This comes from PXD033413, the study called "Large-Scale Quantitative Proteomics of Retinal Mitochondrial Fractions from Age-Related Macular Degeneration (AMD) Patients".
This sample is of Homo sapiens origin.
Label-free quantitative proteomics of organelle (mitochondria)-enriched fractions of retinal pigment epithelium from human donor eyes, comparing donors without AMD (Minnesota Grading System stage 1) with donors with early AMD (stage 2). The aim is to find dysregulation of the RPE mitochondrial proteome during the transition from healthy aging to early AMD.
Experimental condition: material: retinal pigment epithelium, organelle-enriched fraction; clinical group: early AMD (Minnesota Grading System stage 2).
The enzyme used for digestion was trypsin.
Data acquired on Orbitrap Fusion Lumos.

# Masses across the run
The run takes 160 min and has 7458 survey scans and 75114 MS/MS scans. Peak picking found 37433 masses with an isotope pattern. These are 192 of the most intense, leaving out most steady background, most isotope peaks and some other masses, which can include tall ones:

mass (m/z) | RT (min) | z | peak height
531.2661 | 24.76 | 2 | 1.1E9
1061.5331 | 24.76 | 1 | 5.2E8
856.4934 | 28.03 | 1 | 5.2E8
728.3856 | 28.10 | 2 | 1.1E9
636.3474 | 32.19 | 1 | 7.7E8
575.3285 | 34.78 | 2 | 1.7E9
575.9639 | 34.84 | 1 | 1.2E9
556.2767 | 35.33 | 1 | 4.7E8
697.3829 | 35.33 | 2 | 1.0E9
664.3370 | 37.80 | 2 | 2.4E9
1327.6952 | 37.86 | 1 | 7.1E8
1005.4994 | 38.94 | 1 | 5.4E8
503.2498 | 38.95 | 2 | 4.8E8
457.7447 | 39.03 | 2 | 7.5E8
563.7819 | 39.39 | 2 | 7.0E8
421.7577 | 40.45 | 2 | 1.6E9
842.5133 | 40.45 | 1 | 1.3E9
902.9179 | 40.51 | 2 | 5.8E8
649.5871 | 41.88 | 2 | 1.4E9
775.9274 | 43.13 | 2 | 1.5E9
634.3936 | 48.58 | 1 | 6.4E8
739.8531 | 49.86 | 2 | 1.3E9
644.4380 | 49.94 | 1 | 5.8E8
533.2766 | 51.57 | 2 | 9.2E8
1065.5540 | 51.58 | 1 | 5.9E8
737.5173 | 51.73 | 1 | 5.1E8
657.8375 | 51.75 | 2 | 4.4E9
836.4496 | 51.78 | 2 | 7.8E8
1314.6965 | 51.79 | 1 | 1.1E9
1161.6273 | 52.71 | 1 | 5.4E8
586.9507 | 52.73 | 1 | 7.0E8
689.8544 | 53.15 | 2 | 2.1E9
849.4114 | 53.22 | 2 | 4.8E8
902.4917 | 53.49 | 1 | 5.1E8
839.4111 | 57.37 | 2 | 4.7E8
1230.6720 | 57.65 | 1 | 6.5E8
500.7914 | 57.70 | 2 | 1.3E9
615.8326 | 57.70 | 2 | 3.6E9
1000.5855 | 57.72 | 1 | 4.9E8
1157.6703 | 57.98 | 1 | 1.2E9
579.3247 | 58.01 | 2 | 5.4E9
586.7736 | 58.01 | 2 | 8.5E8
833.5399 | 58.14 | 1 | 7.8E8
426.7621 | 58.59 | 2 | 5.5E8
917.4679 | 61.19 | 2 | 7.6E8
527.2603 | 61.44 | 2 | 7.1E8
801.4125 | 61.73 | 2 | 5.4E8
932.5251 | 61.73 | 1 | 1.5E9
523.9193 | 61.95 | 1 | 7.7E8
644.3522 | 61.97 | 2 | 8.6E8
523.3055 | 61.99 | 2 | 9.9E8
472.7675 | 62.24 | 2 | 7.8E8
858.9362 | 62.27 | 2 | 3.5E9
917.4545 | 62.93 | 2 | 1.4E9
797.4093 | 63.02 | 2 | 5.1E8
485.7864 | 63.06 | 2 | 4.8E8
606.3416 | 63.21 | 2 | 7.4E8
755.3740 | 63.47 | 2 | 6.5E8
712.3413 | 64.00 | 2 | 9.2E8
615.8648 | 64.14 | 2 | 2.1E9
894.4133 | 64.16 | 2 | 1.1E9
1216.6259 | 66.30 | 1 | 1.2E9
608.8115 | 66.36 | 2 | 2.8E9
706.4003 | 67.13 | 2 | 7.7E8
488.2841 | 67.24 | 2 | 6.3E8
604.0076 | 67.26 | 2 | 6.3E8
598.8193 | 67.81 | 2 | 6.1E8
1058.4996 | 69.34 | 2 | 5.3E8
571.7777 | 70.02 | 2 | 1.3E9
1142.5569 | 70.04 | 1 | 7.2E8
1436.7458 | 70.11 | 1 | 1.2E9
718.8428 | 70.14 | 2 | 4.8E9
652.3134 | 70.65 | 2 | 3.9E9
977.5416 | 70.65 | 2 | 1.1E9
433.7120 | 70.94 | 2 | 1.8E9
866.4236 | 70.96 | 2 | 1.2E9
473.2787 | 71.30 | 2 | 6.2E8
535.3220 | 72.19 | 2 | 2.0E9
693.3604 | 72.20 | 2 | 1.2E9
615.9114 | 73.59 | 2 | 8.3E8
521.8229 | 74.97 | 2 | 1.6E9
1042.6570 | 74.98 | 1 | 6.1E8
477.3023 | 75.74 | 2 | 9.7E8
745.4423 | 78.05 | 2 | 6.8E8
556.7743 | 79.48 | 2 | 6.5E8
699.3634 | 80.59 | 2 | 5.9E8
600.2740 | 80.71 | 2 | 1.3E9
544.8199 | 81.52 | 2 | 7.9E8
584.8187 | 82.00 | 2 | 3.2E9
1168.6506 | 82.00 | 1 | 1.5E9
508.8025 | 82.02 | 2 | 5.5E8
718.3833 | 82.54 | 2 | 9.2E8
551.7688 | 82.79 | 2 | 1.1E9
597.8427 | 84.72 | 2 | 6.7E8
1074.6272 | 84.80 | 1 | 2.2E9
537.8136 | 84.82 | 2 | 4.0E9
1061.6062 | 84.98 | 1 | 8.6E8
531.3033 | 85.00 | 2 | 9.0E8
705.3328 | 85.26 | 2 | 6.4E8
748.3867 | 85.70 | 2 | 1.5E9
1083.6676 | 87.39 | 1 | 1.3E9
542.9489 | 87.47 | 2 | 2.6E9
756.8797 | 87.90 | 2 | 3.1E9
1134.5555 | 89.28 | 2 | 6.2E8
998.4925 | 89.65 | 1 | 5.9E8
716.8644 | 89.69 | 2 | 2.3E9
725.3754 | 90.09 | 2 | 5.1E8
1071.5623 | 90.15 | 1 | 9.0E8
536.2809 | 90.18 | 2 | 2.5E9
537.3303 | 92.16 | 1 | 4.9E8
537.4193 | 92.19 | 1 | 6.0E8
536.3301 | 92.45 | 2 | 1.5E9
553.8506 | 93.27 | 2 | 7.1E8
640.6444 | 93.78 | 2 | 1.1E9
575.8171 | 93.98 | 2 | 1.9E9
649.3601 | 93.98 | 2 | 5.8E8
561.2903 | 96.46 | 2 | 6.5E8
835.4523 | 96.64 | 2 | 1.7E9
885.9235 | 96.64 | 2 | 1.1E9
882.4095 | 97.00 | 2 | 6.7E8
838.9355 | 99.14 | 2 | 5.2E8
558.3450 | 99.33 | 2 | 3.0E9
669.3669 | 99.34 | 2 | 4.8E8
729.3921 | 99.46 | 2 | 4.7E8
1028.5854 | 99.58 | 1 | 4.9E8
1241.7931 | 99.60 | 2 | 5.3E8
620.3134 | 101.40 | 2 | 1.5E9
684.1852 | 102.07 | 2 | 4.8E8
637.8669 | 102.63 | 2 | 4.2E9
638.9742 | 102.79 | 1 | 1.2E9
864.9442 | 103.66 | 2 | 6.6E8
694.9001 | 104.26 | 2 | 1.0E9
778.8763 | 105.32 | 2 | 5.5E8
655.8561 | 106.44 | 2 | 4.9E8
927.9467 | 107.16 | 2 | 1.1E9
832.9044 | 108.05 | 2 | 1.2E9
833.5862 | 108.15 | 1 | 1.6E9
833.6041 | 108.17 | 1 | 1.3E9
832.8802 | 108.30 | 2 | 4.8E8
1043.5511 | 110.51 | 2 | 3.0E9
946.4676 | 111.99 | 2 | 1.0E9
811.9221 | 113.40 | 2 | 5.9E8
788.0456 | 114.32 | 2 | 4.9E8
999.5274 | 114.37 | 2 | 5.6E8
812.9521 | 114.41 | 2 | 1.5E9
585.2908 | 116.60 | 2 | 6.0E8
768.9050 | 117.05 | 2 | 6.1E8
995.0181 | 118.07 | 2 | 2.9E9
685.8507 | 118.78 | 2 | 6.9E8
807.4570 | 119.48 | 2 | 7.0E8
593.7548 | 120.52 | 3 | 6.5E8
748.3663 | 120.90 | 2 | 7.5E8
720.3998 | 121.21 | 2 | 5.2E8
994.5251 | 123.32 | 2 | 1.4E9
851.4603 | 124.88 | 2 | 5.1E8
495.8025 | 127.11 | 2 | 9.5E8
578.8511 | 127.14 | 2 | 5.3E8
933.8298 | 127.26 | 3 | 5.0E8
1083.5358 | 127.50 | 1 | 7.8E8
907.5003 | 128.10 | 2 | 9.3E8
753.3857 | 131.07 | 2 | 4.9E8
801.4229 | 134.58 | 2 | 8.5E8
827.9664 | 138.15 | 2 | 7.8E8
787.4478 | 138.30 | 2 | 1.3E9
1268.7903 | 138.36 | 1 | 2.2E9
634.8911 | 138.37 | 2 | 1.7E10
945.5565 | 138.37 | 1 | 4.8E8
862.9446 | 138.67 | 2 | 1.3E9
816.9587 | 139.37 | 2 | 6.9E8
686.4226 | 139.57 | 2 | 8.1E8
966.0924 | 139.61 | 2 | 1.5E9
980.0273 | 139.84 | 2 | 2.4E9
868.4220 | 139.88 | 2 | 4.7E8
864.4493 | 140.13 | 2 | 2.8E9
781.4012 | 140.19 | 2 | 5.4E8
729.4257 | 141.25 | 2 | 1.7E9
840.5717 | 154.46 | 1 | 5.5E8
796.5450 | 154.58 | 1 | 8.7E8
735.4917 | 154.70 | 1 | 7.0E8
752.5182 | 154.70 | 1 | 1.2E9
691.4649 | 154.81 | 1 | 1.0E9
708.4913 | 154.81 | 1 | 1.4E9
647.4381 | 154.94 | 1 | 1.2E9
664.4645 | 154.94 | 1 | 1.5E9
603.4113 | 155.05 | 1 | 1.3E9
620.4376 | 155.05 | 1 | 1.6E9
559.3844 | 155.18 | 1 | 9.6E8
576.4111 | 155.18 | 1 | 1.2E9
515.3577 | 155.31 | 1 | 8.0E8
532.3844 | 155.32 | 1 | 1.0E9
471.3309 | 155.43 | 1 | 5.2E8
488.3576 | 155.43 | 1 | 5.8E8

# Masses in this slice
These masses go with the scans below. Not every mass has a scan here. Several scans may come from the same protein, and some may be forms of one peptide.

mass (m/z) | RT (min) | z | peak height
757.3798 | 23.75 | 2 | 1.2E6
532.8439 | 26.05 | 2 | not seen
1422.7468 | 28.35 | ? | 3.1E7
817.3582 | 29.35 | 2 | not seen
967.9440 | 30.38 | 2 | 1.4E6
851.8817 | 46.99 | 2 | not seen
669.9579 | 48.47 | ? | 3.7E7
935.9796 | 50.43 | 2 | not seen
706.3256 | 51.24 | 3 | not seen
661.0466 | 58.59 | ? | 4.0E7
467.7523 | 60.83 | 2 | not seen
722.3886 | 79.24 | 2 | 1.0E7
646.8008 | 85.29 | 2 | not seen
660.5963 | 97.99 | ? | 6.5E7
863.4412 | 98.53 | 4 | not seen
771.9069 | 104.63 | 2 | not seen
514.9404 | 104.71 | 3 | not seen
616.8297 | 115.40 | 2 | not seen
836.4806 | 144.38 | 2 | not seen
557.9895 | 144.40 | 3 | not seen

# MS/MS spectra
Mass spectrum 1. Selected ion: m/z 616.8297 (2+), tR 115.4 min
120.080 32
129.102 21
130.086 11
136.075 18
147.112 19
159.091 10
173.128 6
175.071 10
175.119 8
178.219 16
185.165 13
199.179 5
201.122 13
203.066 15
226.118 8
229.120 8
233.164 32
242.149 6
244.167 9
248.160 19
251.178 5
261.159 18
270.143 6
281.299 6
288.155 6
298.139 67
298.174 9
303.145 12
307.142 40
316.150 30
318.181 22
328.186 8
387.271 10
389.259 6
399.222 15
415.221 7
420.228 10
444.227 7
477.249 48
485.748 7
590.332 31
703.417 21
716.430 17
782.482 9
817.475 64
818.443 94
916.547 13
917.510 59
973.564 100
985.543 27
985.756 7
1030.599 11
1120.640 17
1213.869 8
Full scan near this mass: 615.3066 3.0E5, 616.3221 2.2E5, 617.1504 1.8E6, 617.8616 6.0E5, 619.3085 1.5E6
Best match: DSLVDIIGIC[Carbamidomethyl]K
Probability correct: 0.99
Close rivals: none
From: Replication protein A 70 kDa DNA-binding subunit (RPA1, P27694)
Peaks accounted for:
129.102  y1-H2O
130.086  y1-NH3
147.112  y1
173.128  internal-SL-CO
175.071  a2
201.122  internal-SL
203.066  b2
229.120  internal-DI
288.155  a3
298.139  b3-H2O
307.142  y2
316.150  b3
328.186  internal-LVD
399.222  internal-DIIG
415.221  b4
420.228  y3
444.227  internal-IGIC[Carbamidomethyl]
477.249  y4
590.332  y5
703.417  y6
818.443  y7
917.510  y8
1030.599  y9

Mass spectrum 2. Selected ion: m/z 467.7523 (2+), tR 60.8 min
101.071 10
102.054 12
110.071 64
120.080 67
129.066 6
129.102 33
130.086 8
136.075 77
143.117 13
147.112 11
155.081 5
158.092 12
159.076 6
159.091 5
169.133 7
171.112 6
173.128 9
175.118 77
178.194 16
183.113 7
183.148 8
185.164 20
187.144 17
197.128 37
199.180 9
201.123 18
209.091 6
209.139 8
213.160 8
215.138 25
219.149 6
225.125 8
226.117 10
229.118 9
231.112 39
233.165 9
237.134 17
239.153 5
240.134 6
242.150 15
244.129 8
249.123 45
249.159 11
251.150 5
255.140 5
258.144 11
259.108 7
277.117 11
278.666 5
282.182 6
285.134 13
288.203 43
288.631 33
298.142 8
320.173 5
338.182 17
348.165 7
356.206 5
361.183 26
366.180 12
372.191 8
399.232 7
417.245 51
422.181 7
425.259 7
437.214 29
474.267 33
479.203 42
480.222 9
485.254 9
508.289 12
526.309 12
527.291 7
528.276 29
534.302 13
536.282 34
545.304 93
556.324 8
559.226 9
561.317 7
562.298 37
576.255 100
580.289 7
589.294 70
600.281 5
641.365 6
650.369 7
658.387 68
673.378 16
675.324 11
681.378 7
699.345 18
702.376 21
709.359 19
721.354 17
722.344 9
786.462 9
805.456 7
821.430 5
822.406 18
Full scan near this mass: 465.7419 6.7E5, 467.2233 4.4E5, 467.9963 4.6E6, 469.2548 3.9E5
Best match: EFLQELR
Probability correct: 0.98
Close rivals: none
From: Rootletin (CROCC, Q5TZA2) (or a close relative)
Peaks accounted for:
101.071  immonium Q
102.054  a1
120.080  immonium F
158.092  y1-NH3
175.118  y1
249.123  a2
259.108  b2-H2O
277.117  b2
288.203  y2
372.191  b3-H2O
399.232  y3-H2O
417.245  y3
527.291  y4-H2O
528.276  y4-NH3
545.304  y4
641.365  y5-NH3
658.387  y5
805.456  y6

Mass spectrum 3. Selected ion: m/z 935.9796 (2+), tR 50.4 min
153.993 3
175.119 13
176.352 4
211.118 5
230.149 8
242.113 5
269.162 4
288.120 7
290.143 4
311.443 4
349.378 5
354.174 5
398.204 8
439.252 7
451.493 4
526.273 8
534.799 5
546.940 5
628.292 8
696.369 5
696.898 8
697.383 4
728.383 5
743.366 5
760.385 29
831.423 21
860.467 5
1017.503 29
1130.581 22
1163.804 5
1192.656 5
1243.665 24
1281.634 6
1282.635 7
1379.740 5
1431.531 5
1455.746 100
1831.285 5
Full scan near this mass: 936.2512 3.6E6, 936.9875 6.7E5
Best match: [Acetyl]-SGTKPDILWAPHHVDR
Probability correct: 0.99
Close rivals: none
From: GATOR2 complex protein MIOS (MIOS, Q9NXC5)
Peaks accounted for:
175.119  y1
230.149  internal-TK
288.120  b3
290.143  y2
398.204  b4-H2O
439.252  internal-PDIL
526.273  y4
628.292  b6
696.369  internal-PDILWA
728.383  y12²⁺
743.366  y6-NH3
760.385  y6
831.423  y7
1017.503  y8
1130.581  y9
1243.665  y10
1455.746  y12

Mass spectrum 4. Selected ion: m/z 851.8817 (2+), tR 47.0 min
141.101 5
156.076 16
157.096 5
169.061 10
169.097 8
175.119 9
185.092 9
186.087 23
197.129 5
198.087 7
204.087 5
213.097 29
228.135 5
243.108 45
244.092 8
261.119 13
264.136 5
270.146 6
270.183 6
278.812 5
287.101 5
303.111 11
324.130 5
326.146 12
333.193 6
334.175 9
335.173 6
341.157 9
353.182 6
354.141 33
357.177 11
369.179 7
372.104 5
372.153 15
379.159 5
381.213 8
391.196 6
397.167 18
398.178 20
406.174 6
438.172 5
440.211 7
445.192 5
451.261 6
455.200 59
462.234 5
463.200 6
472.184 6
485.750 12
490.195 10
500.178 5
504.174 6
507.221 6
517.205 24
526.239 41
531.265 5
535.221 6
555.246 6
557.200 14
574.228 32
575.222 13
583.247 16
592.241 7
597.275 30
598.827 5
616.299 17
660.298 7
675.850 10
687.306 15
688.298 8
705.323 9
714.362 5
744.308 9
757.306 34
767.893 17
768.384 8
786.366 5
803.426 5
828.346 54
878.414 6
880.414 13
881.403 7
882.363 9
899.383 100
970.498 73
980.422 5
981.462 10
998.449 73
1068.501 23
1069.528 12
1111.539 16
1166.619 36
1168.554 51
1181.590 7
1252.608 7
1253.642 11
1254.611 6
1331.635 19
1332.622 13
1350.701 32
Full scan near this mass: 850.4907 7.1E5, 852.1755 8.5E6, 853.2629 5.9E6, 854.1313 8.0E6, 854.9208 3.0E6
Best match: EGGQYGLVAAC[Carbamidomethyl]AAGGQGH
Probability correct: 0.99
Close rivals: none
From: Trifunctional enzyme subunit beta, mitochondrial (HADHB, P55084)
Peaks accounted for:
156.076  y1
169.061  b2-H2O
186.087  internal-GQ
213.097  y2
243.108  internal-GGQ
244.092  b3
270.183  internal-GLV
303.111  internal-AAC[Carbamidomethyl]
324.130  y3-NH3
334.175  internal-YGL
341.157  y3
354.141  b4-H2O
372.153  b4
398.178  y4
406.174  internal-GGQY
438.172  y5-NH3
455.200  y5
462.234  internal-QYGL
507.221  a5
517.205  b5-H2O
526.239  y6
535.221  b5
574.228  b6-H2O
592.241  b6
597.275  y7
687.306  b7-H2O
688.298  b7-NH3
705.323  b7
757.306  y8
828.346  y9
882.363  y10-NH3
899.383  y10
998.449  y11
1111.539  y12
1168.554  y13
1331.635  y14

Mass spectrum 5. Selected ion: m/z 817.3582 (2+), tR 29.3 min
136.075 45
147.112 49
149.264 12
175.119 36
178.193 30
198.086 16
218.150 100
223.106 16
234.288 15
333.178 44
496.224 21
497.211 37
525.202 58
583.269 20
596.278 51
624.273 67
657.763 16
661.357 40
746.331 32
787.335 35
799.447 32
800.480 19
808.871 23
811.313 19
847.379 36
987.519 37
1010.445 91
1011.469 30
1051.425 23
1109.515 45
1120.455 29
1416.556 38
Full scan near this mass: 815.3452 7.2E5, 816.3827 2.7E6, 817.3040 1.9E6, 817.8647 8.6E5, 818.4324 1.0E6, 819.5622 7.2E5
Best match: GASGDHVYTYSYDAK
Probability correct: 0.99
Close rivals: none
From: GPI ethanolamine phosphate transferase 1 (PIGN, O95427)
Peaks accounted for:
136.075  immonium Y
147.112  y1
198.086  b3-H2O
218.150  y2
333.178  y3
497.211  y8-NH3²⁺
525.202  b6
583.269  y5
596.278  a7
624.273  b7
746.331  y6
787.335  b8
847.379  y7
1010.445  y8
1109.515  y9
1120.455  b11-H2O
1416.556  b13

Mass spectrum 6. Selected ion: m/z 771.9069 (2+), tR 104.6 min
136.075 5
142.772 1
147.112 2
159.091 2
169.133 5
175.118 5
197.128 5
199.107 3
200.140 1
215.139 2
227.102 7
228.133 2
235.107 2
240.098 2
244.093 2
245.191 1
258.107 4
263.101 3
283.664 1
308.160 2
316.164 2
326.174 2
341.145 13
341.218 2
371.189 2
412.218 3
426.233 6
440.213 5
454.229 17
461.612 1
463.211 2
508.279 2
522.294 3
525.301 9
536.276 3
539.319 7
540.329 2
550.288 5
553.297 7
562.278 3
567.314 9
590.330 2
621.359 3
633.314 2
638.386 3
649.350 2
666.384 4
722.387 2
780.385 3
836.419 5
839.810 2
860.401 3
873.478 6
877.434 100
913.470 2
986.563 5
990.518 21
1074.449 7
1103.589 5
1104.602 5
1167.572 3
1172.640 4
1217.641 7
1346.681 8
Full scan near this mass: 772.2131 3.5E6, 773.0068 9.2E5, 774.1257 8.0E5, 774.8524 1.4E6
Best match: VPENLLPFAVQC[Carbamidomethyl]R
Probability correct: 0.99
Close rivals: none
From: Ubiquitin conjugation factor E4 A (UBE4A, Q14139)
Peaks accounted for:
169.133  a2
175.118  y1
197.128  b2
199.107  internal-PE-CO
200.140  internal-NL-CO
227.102  internal-PE
228.133  internal-NL
244.093  internal-EN
308.160  b3-H2O
316.164  internal-PFA
326.174  b3
341.145  internal-PEN
341.218  internal-NLL
412.218  a4
440.213  b4
454.229  internal-PENL
463.211  y3
525.301  a5
536.276  b5-NH3
553.297  b5
562.278  y4
567.314  internal-PENLL
633.314  y5
638.386  a6
649.350  b6-NH3
666.384  b6
722.387  y12²⁺
780.385  y6
860.401  y7-NH3
877.434  y7
990.518  y8
1103.589  y9
1217.641  y10
1346.681  y11

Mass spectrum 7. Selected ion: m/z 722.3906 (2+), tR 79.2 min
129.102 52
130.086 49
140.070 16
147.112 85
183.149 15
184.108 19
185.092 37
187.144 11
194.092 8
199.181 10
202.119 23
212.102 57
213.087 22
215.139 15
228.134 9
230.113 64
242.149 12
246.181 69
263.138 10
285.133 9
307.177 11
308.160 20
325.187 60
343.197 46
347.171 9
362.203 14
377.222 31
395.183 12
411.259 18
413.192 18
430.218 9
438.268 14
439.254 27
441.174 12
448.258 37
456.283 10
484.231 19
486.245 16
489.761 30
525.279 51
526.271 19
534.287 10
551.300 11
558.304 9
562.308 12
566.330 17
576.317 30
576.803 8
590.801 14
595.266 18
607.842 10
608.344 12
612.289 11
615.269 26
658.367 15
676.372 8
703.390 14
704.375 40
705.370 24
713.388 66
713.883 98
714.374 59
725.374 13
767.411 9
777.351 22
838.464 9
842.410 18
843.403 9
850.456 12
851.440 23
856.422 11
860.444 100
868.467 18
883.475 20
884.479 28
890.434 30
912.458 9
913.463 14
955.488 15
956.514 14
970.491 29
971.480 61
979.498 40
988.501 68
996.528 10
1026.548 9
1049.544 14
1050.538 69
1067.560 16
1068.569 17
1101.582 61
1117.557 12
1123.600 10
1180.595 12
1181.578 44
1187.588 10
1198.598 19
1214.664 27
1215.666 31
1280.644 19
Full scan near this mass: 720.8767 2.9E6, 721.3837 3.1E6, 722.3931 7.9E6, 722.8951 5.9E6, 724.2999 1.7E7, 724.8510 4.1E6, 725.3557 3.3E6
Best match: QTLIQHFQAMVK
Probability correct: 0.99
Close rivals: none
From: Amyloid beta precursor like protein 2 (APLP2, Q06481)
Peaks accounted for:
129.102  y1-H2O
130.086  y1-NH3
147.112  y1
187.144  internal-TL-CO
202.119  a2
212.102  b2-H2O
213.087  b2-NH3
215.139  internal-TL
230.113  b2
242.149  internal-IQ
246.181  y2
285.133  internal-HF
325.187  b3-H2O
343.197  b3
347.171  internal-FQA
362.203  y6²⁺
377.222  y3
413.192  internal-QHF
438.268  b4-H2O
439.254  b4-NH3
448.258  y4
456.283  b4
484.231  internal-HFQA
486.245  y8-NH3²⁺
489.761  b8-H2O²⁺
525.279  b9-H2O²⁺
534.287  b9²⁺
551.300  y9²⁺
566.330  b5-H2O
576.317  y5
590.801  b10-H2O²⁺
607.842  y10²⁺
608.344  y10²⁺ 13C
658.367  y11²⁺
703.390  b6-H2O
704.375  b6-NH3
713.388  precursor-H2O²⁺
713.883  precursor-NH3²⁺
843.403  y7-NH3
850.456  b7-H2O
851.440  b7-NH3
860.444  y7
868.467  b7
971.480  y8-NH3
979.498  b8-NH3
988.501  y8
996.528  b8
1049.544  b9-H2O
1050.538  b9-NH3
1067.560  b9
1068.569  b9 13C
1101.582  y9
1180.595  b10-H2O
1181.578  b10-NH3
1198.598  b10
1214.664  y10
1215.666  y10 13C
1280.644  b11-NH3

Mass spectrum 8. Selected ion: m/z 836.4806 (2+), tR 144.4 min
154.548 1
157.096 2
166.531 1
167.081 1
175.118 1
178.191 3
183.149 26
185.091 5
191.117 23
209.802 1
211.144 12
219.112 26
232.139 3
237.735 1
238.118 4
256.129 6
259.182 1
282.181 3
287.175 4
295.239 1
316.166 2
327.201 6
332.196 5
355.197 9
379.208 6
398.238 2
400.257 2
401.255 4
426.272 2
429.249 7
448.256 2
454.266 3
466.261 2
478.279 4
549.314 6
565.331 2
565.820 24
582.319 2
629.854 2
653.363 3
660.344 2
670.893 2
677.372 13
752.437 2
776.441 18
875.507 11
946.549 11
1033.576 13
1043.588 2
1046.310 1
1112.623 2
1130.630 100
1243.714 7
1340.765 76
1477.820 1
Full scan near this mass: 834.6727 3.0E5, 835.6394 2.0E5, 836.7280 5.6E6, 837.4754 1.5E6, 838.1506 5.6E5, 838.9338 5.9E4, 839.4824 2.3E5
Best match: AFIPLPSAVVQAVFGR
Probability correct: 0.99
Close rivals: none
From: Epimerase family protein SDR39U1 (SDR39U1, Q9NRG7)
Peaks accounted for:
157.096  internal-PS-CO
167.081  internal-PS-H2O
175.118  y1
183.149  internal-IP-CO
185.091  internal-PS
191.117  a2
211.144  internal-IP
219.112  b2
232.139  y2
238.118  internal-PSA-H2O
256.129  internal-PSA
327.201  internal-VVQ
332.196  b3
355.197  internal-PSAV
379.208  y3
398.238  internal-AVVQ
401.255  a4
429.249  b4
454.266  internal-PSAVV
478.279  y4
549.314  y5
565.331  internal-PLPSAV
565.820  y11²⁺
660.344  y6-NH3
670.893  y13²⁺
677.372  y6
776.441  y7
875.507  y8
946.549  y9
1033.576  y10
1112.623  y11-H2O
1130.630  y11
1243.714  y12
1340.765  y13

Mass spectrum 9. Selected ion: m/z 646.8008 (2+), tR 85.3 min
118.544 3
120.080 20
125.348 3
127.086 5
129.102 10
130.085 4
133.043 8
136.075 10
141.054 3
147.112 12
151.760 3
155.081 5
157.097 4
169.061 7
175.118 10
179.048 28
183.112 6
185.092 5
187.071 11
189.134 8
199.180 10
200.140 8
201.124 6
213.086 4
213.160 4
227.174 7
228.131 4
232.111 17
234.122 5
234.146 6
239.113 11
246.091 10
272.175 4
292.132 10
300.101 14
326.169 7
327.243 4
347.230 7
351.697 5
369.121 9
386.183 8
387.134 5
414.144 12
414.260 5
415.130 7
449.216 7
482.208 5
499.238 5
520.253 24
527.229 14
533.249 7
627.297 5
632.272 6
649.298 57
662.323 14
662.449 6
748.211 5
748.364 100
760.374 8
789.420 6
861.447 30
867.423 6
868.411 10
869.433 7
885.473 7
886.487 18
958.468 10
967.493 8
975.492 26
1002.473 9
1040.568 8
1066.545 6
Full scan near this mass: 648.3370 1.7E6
Best match: EGMNIVEAME[Methyl]R
Probability correct: 0.65
Close rivals: EGMNIVEAMER[Methyl], 0.25
The site of the modification is ambiguous.
From: Peptidyl-prolyl cis-trans isomerase A (PPIA, P62937)
Peaks accounted for (top candidate):
169.061  b2-H2O
175.118  y1
187.071  b2
200.140  internal-NI-CO
213.160  internal-IV
228.131  internal-NI
246.091  internal-MN
300.101  b3-H2O
414.144  b4-H2O
415.130  b4-NH3
449.216  y3
520.253  y4
527.229  b5-H2O
632.272  y5-NH3
649.298  y5
748.364  y6
861.447  y7
958.468  y8-NH3
975.492  y8

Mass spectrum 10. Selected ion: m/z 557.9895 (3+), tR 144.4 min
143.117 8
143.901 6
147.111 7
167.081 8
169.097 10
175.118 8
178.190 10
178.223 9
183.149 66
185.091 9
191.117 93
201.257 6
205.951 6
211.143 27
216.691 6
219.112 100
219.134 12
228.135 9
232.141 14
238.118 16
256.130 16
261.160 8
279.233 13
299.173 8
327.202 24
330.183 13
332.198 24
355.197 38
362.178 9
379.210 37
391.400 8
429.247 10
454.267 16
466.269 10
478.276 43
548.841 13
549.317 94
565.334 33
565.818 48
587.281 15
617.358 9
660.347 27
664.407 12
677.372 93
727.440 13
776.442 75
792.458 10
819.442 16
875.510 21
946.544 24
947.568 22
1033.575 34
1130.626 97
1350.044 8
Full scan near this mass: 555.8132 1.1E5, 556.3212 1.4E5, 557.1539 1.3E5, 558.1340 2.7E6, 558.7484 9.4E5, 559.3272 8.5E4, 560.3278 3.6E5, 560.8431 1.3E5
Same neutral mass as scan 8, in a different charge state and at about the same time. Recurring here: scan 8's y5, y6, y7, y8, y9, y10, y11 and y11²⁺.
Best match: AFIPLPSAVVQAVFGR
Probability correct: 0.99
Close rivals: none
From: Epimerase family protein SDR39U1 (SDR39U1, Q9NRG7)
Peaks accounted for:
167.081  internal-PS-H2O
175.118  y1
183.149  internal-IP-CO
185.091  internal-PS
191.117  a2
211.143  internal-IP
219.112  b2
228.135  internal-VQ
232.141  y2
238.118  internal-PSA-H2O
256.130  internal-PSA
261.160  internal-FI
299.173  internal-VQA
327.202  internal-VVQ
332.198  b3
355.197  internal-PSAV
362.178  y3-NH3
379.210  y3
429.247  b4
454.267  internal-PSAVV
478.276  y4
549.317  y5
565.334  internal-PLPSAV
565.818  y11²⁺
660.347  y6-NH3
677.372  y6
776.442  y7
792.458  y15-NH3²⁺
875.510  y8
946.544  y9
1033.575  y10
1130.626  y11

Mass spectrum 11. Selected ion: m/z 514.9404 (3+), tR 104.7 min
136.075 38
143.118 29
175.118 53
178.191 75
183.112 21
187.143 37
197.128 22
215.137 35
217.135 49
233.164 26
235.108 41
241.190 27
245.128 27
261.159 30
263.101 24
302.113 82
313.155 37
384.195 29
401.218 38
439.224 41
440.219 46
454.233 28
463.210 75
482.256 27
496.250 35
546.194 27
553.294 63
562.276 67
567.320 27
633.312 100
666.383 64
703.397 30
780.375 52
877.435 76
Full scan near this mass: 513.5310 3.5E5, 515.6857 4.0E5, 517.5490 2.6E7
Same neutral mass as scan 6, in a different charge state and at about the same time. Shared peaks include scan 6's b5, b6, y1, y3, y4, y5, y6 and y7.
Best match: VPENLLPFAVQC[Carbamidomethyl]R
Probability correct: 0.99
Close rivals: none
From: Ubiquitin conjugation factor E4 A (UBE4A, Q14139)
Peaks accounted for:
175.118  y1
197.128  b2
217.135  internal-PF-CO
245.128  internal-PF
439.224  y7²⁺
440.219  b4
454.233  internal-PENL
463.210  y3
553.294  b5
562.276  y4
633.312  y5
666.383  b6
780.375  y6
877.435  y7

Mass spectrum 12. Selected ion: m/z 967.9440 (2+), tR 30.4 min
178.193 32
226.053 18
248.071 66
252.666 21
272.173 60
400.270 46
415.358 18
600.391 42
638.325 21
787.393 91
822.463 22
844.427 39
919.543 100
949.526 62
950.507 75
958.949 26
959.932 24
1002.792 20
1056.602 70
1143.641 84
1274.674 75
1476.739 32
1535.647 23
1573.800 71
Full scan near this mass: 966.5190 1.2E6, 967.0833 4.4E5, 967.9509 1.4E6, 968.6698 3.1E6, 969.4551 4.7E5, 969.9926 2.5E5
Best match: SC[Carbamidomethyl]NPSDMSHGYVTVKPR
Probability correct: 0.99
Close rivals: none
From: Bifunctional epoxide hydrolase 2 (EPHX2, P34913)
Peaks accounted for:
248.071  b2
272.173  y2
400.270  y3
600.391  y5
787.393  y14²⁺
844.427  y15²⁺
919.543  y8
958.949  precursor-H2O²⁺
1056.602  y9
1143.641  y10
1274.674  y11
1476.739  y13
1535.647  b14
1573.800  y14

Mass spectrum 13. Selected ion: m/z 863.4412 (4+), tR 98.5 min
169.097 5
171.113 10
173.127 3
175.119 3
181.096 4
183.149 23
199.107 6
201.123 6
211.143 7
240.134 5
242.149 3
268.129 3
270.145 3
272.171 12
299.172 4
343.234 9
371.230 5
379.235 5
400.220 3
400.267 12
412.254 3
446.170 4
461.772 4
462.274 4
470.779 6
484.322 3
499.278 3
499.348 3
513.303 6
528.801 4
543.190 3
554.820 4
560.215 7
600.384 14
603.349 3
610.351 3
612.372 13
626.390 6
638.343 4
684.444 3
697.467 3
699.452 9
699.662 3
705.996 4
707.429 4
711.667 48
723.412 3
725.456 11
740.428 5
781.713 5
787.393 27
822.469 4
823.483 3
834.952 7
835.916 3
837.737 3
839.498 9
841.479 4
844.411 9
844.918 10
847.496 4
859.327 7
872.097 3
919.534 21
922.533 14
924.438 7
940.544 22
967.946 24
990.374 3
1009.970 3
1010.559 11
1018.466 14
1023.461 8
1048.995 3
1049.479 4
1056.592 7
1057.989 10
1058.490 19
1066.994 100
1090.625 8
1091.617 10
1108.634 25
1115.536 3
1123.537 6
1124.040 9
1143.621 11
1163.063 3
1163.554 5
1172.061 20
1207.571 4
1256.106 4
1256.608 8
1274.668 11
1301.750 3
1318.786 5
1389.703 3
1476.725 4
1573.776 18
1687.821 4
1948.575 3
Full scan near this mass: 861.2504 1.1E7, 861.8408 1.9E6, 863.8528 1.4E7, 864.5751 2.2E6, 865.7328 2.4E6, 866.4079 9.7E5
Relative to scan 12, this peptide measures about 1515.86 Da heavier. Recurring here: scan 12's y8, y9, y10, y11, y13, y14, y14²⁺ and y15²⁺.
Best match: VTGIQLLNTPAPLPTSC[Carbamidomethyl]NPSDMSHGYVTVKPR
Probability correct: 0.99
Close rivals: none
From: Bifunctional epoxide hydrolase 2 (EPHX2, P34913)
Peaks accounted for:
169.097  internal-PA
171.113  internal-GI
173.127  a2
175.119  y1
181.096  internal-TP-H2O
183.149  internal-PL-CO
199.107  internal-TP
201.123  b2
211.143  internal-PL
240.134  b3-H2O
242.149  internal-IQ
270.145  internal-TPA
272.171  y2
299.172  internal-GIQ
343.234  a4
371.230  b4
379.235  internal-PAPL
400.220  internal-TGIQ
400.267  y3
412.254  internal-GIQL
446.170  internal-PTSC[Carbamidomethyl]
528.801  y9²⁺
560.215  internal-PTSC[Carbamidomethyl]N
600.384  y5
612.372  b6
699.452  y6
711.667  y19³⁺
725.456  b7
781.713  y21³⁺
787.393  y14²⁺
822.469  b8-NH3
837.737  y23³⁺
839.498  b8
844.411  y15²⁺
844.918  y15²⁺ 13C
919.534  y8
922.533  b9-H2O
924.438  y16²⁺
940.544  b9
967.946  y17²⁺
1018.466  y18²⁺
1056.592  y9
1057.989  y19-H2O²⁺
1058.490  y19-NH3²⁺
1066.994  y19²⁺
1090.625  b11-H2O
1091.617  b11-NH3
1108.634  b11
1123.537  y20²⁺
1124.040  y20²⁺ 13C
1143.621  y10
1163.063  y21-H2O²⁺
1163.554  y21-NH3²⁺
1172.061  y21²⁺
1207.571  y22²⁺
1256.106  y23²⁺
1256.608  y23²⁺ 13C
1274.668  y11
1301.750  b13-NH3
1318.786  b13
1389.703  y12
1476.725  y13
1573.776  y14
1687.821  y15

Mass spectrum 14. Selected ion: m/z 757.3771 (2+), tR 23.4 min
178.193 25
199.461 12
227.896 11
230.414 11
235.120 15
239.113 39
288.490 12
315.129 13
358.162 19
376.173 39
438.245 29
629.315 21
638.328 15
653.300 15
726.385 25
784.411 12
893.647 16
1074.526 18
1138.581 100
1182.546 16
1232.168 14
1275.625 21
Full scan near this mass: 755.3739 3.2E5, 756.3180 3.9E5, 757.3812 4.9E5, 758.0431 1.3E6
Best match: THHPISDHEATLR
Probability correct: 0.75
Close rivals: THHPLSDHEATLR, 0.10
These differ only by I and L, which have the same mass.
From: HLA class I histocompatibility antigen, A alpha chain (HLA-A, P04439) (or a close relative)
Peaks accounted for (top candidate):
235.120  internal-HP
239.113  b2
358.162  b3-H2O
376.173  b3
629.315  y11-H2O²⁺
638.328  y11²⁺
726.385  y6
1138.581  y10
1275.625  y11

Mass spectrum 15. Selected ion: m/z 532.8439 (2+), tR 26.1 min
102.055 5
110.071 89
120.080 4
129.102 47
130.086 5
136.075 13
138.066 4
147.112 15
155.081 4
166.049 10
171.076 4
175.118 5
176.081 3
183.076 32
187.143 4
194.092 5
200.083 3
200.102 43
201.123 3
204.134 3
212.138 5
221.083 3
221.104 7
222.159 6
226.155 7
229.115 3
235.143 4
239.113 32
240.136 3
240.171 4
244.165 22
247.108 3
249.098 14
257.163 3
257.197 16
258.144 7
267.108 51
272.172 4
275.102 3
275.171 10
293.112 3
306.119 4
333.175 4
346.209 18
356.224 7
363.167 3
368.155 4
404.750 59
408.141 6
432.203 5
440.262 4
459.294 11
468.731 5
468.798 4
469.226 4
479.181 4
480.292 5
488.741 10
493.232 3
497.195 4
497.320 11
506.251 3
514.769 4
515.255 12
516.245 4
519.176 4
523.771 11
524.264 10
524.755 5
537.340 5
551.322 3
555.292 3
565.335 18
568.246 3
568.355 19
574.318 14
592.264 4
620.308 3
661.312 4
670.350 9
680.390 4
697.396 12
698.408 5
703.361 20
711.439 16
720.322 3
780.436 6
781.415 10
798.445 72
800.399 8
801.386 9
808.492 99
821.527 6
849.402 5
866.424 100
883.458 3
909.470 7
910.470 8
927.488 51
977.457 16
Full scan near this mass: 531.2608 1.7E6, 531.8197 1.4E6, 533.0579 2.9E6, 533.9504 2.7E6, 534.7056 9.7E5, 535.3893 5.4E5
Best match: KKPPGSLLPK
Probability correct: 0.99
Close rivals: none
From: Acyl-CoA dehydrogenase family member 11 (ACAD11, Q709F0)
Peaks accounted for:
129.102  y1-H2O
130.086  y1-NH3
147.112  y1
226.155  y2-H2O
240.136  internal-GSL-H2O
240.171  b2-NH3
244.165  y2
257.197  b2
258.144  internal-GSL
346.209  b7-NH3²⁺
356.224  y7²⁺
404.750  y8²⁺
468.798  y9²⁺
565.335  internal-PPGSLL
711.439  y7
808.492  y8
821.527  b8
Looks chimeric with: AQYEDIAQK/2 at m/z 533.26, with b2 200.102, y2 275.171, b3 363.167, y4 459.294, y5 574.318, y6 703.361, b6 720.322, y7 866.424

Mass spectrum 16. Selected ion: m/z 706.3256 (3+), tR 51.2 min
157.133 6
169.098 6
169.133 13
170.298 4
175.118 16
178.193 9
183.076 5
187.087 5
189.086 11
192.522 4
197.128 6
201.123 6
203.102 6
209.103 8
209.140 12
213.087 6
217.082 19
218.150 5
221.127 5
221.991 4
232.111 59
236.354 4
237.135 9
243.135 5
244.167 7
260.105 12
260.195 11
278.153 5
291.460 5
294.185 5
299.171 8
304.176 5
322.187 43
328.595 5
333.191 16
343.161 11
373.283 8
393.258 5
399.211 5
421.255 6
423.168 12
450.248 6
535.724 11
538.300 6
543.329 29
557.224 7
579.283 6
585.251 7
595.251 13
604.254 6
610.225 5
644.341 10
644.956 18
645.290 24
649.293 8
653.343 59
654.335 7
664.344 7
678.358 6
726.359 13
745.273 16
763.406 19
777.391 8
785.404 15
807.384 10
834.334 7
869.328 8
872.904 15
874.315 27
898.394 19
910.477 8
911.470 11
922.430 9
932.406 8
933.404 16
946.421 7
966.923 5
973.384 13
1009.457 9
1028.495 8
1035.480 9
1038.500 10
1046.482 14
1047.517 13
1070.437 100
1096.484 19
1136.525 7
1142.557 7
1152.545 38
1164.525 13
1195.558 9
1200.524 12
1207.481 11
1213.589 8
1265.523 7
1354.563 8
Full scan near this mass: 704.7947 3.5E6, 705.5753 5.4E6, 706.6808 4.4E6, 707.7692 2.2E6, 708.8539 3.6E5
Best match: LAHVENVFHPVEC[Carbamidomethyl]SYC[Carbamidomethyl]R
Probability correct: 0.99
Close rivals: none
From: Dystrobrevin beta (DTNB, O60941)
Peaks accounted for:
157.133  a2
175.118  y1
304.176  b3-H2O
322.187  b3
343.161  internal-VEN
393.258  a4
421.255  b4
535.724  y8²⁺
595.251  y9-H2O²⁺
604.254  y9²⁺
644.956  y15³⁺
645.290  y15³⁺ 13C
664.344  b6
745.273  y5
763.406  b7
874.315  y6
898.394  y14²⁺
910.477  b8
966.923  y15²⁺
973.384  y7
1070.437  y8
1354.563  y10

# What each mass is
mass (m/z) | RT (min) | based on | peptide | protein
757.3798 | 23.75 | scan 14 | THHPISDHEATLR (I or L uncertain) | HLA-A (or a close relative)
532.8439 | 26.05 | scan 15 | KKPPGSLLPK | ACAD11
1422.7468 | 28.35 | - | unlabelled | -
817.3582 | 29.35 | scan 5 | GASGDHVYTYSYDAK | PIGN
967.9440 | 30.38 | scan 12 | SC[Carbamidomethyl]NPSDMSHGYVTVKPR | EPHX2
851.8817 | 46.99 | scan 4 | EGGQYGLVAAC[Carbamidomethyl]AAGGQGH | HADHB
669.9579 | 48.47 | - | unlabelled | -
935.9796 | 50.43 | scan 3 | [Acetyl]-SGTKPDILWAPHHVDR | MIOS
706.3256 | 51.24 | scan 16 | LAHVENVFHPVEC[Carbamidomethyl]SYC[Carbamidomethyl]R | DTNB
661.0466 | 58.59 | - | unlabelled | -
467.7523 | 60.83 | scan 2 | EFLQELR | CROCC (or a close relative)
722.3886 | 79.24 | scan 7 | QTLIQHFQAMVK | APLP2
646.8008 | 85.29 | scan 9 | EGMNIVEAME[Methyl]R (site uncertain) | PPIA
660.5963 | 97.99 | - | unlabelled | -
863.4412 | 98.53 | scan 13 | VTGIQLLNTPAPLPTSC[Carbamidomethyl]NPSDMSHGYVTVKPR | EPHX2
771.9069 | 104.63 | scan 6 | VPENLLPFAVQC[Carbamidomethyl]R | UBE4A
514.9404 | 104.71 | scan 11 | VPENLLPFAVQC[Carbamidomethyl]R | UBE4A
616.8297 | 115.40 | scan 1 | DSLVDIIGIC[Carbamidomethyl]K | RPA1
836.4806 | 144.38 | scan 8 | AFIPLPSAVVQAVFGR | SDR39U1
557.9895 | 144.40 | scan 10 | AFIPLPSAVVQAVFGR | SDR39U1

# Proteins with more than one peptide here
- Scans 12 and 13: 2 peptides of Bifunctional epoxide hydrolase 2 (EPHX2, P34913). These scans cover residues 216-247 of its 555 residues.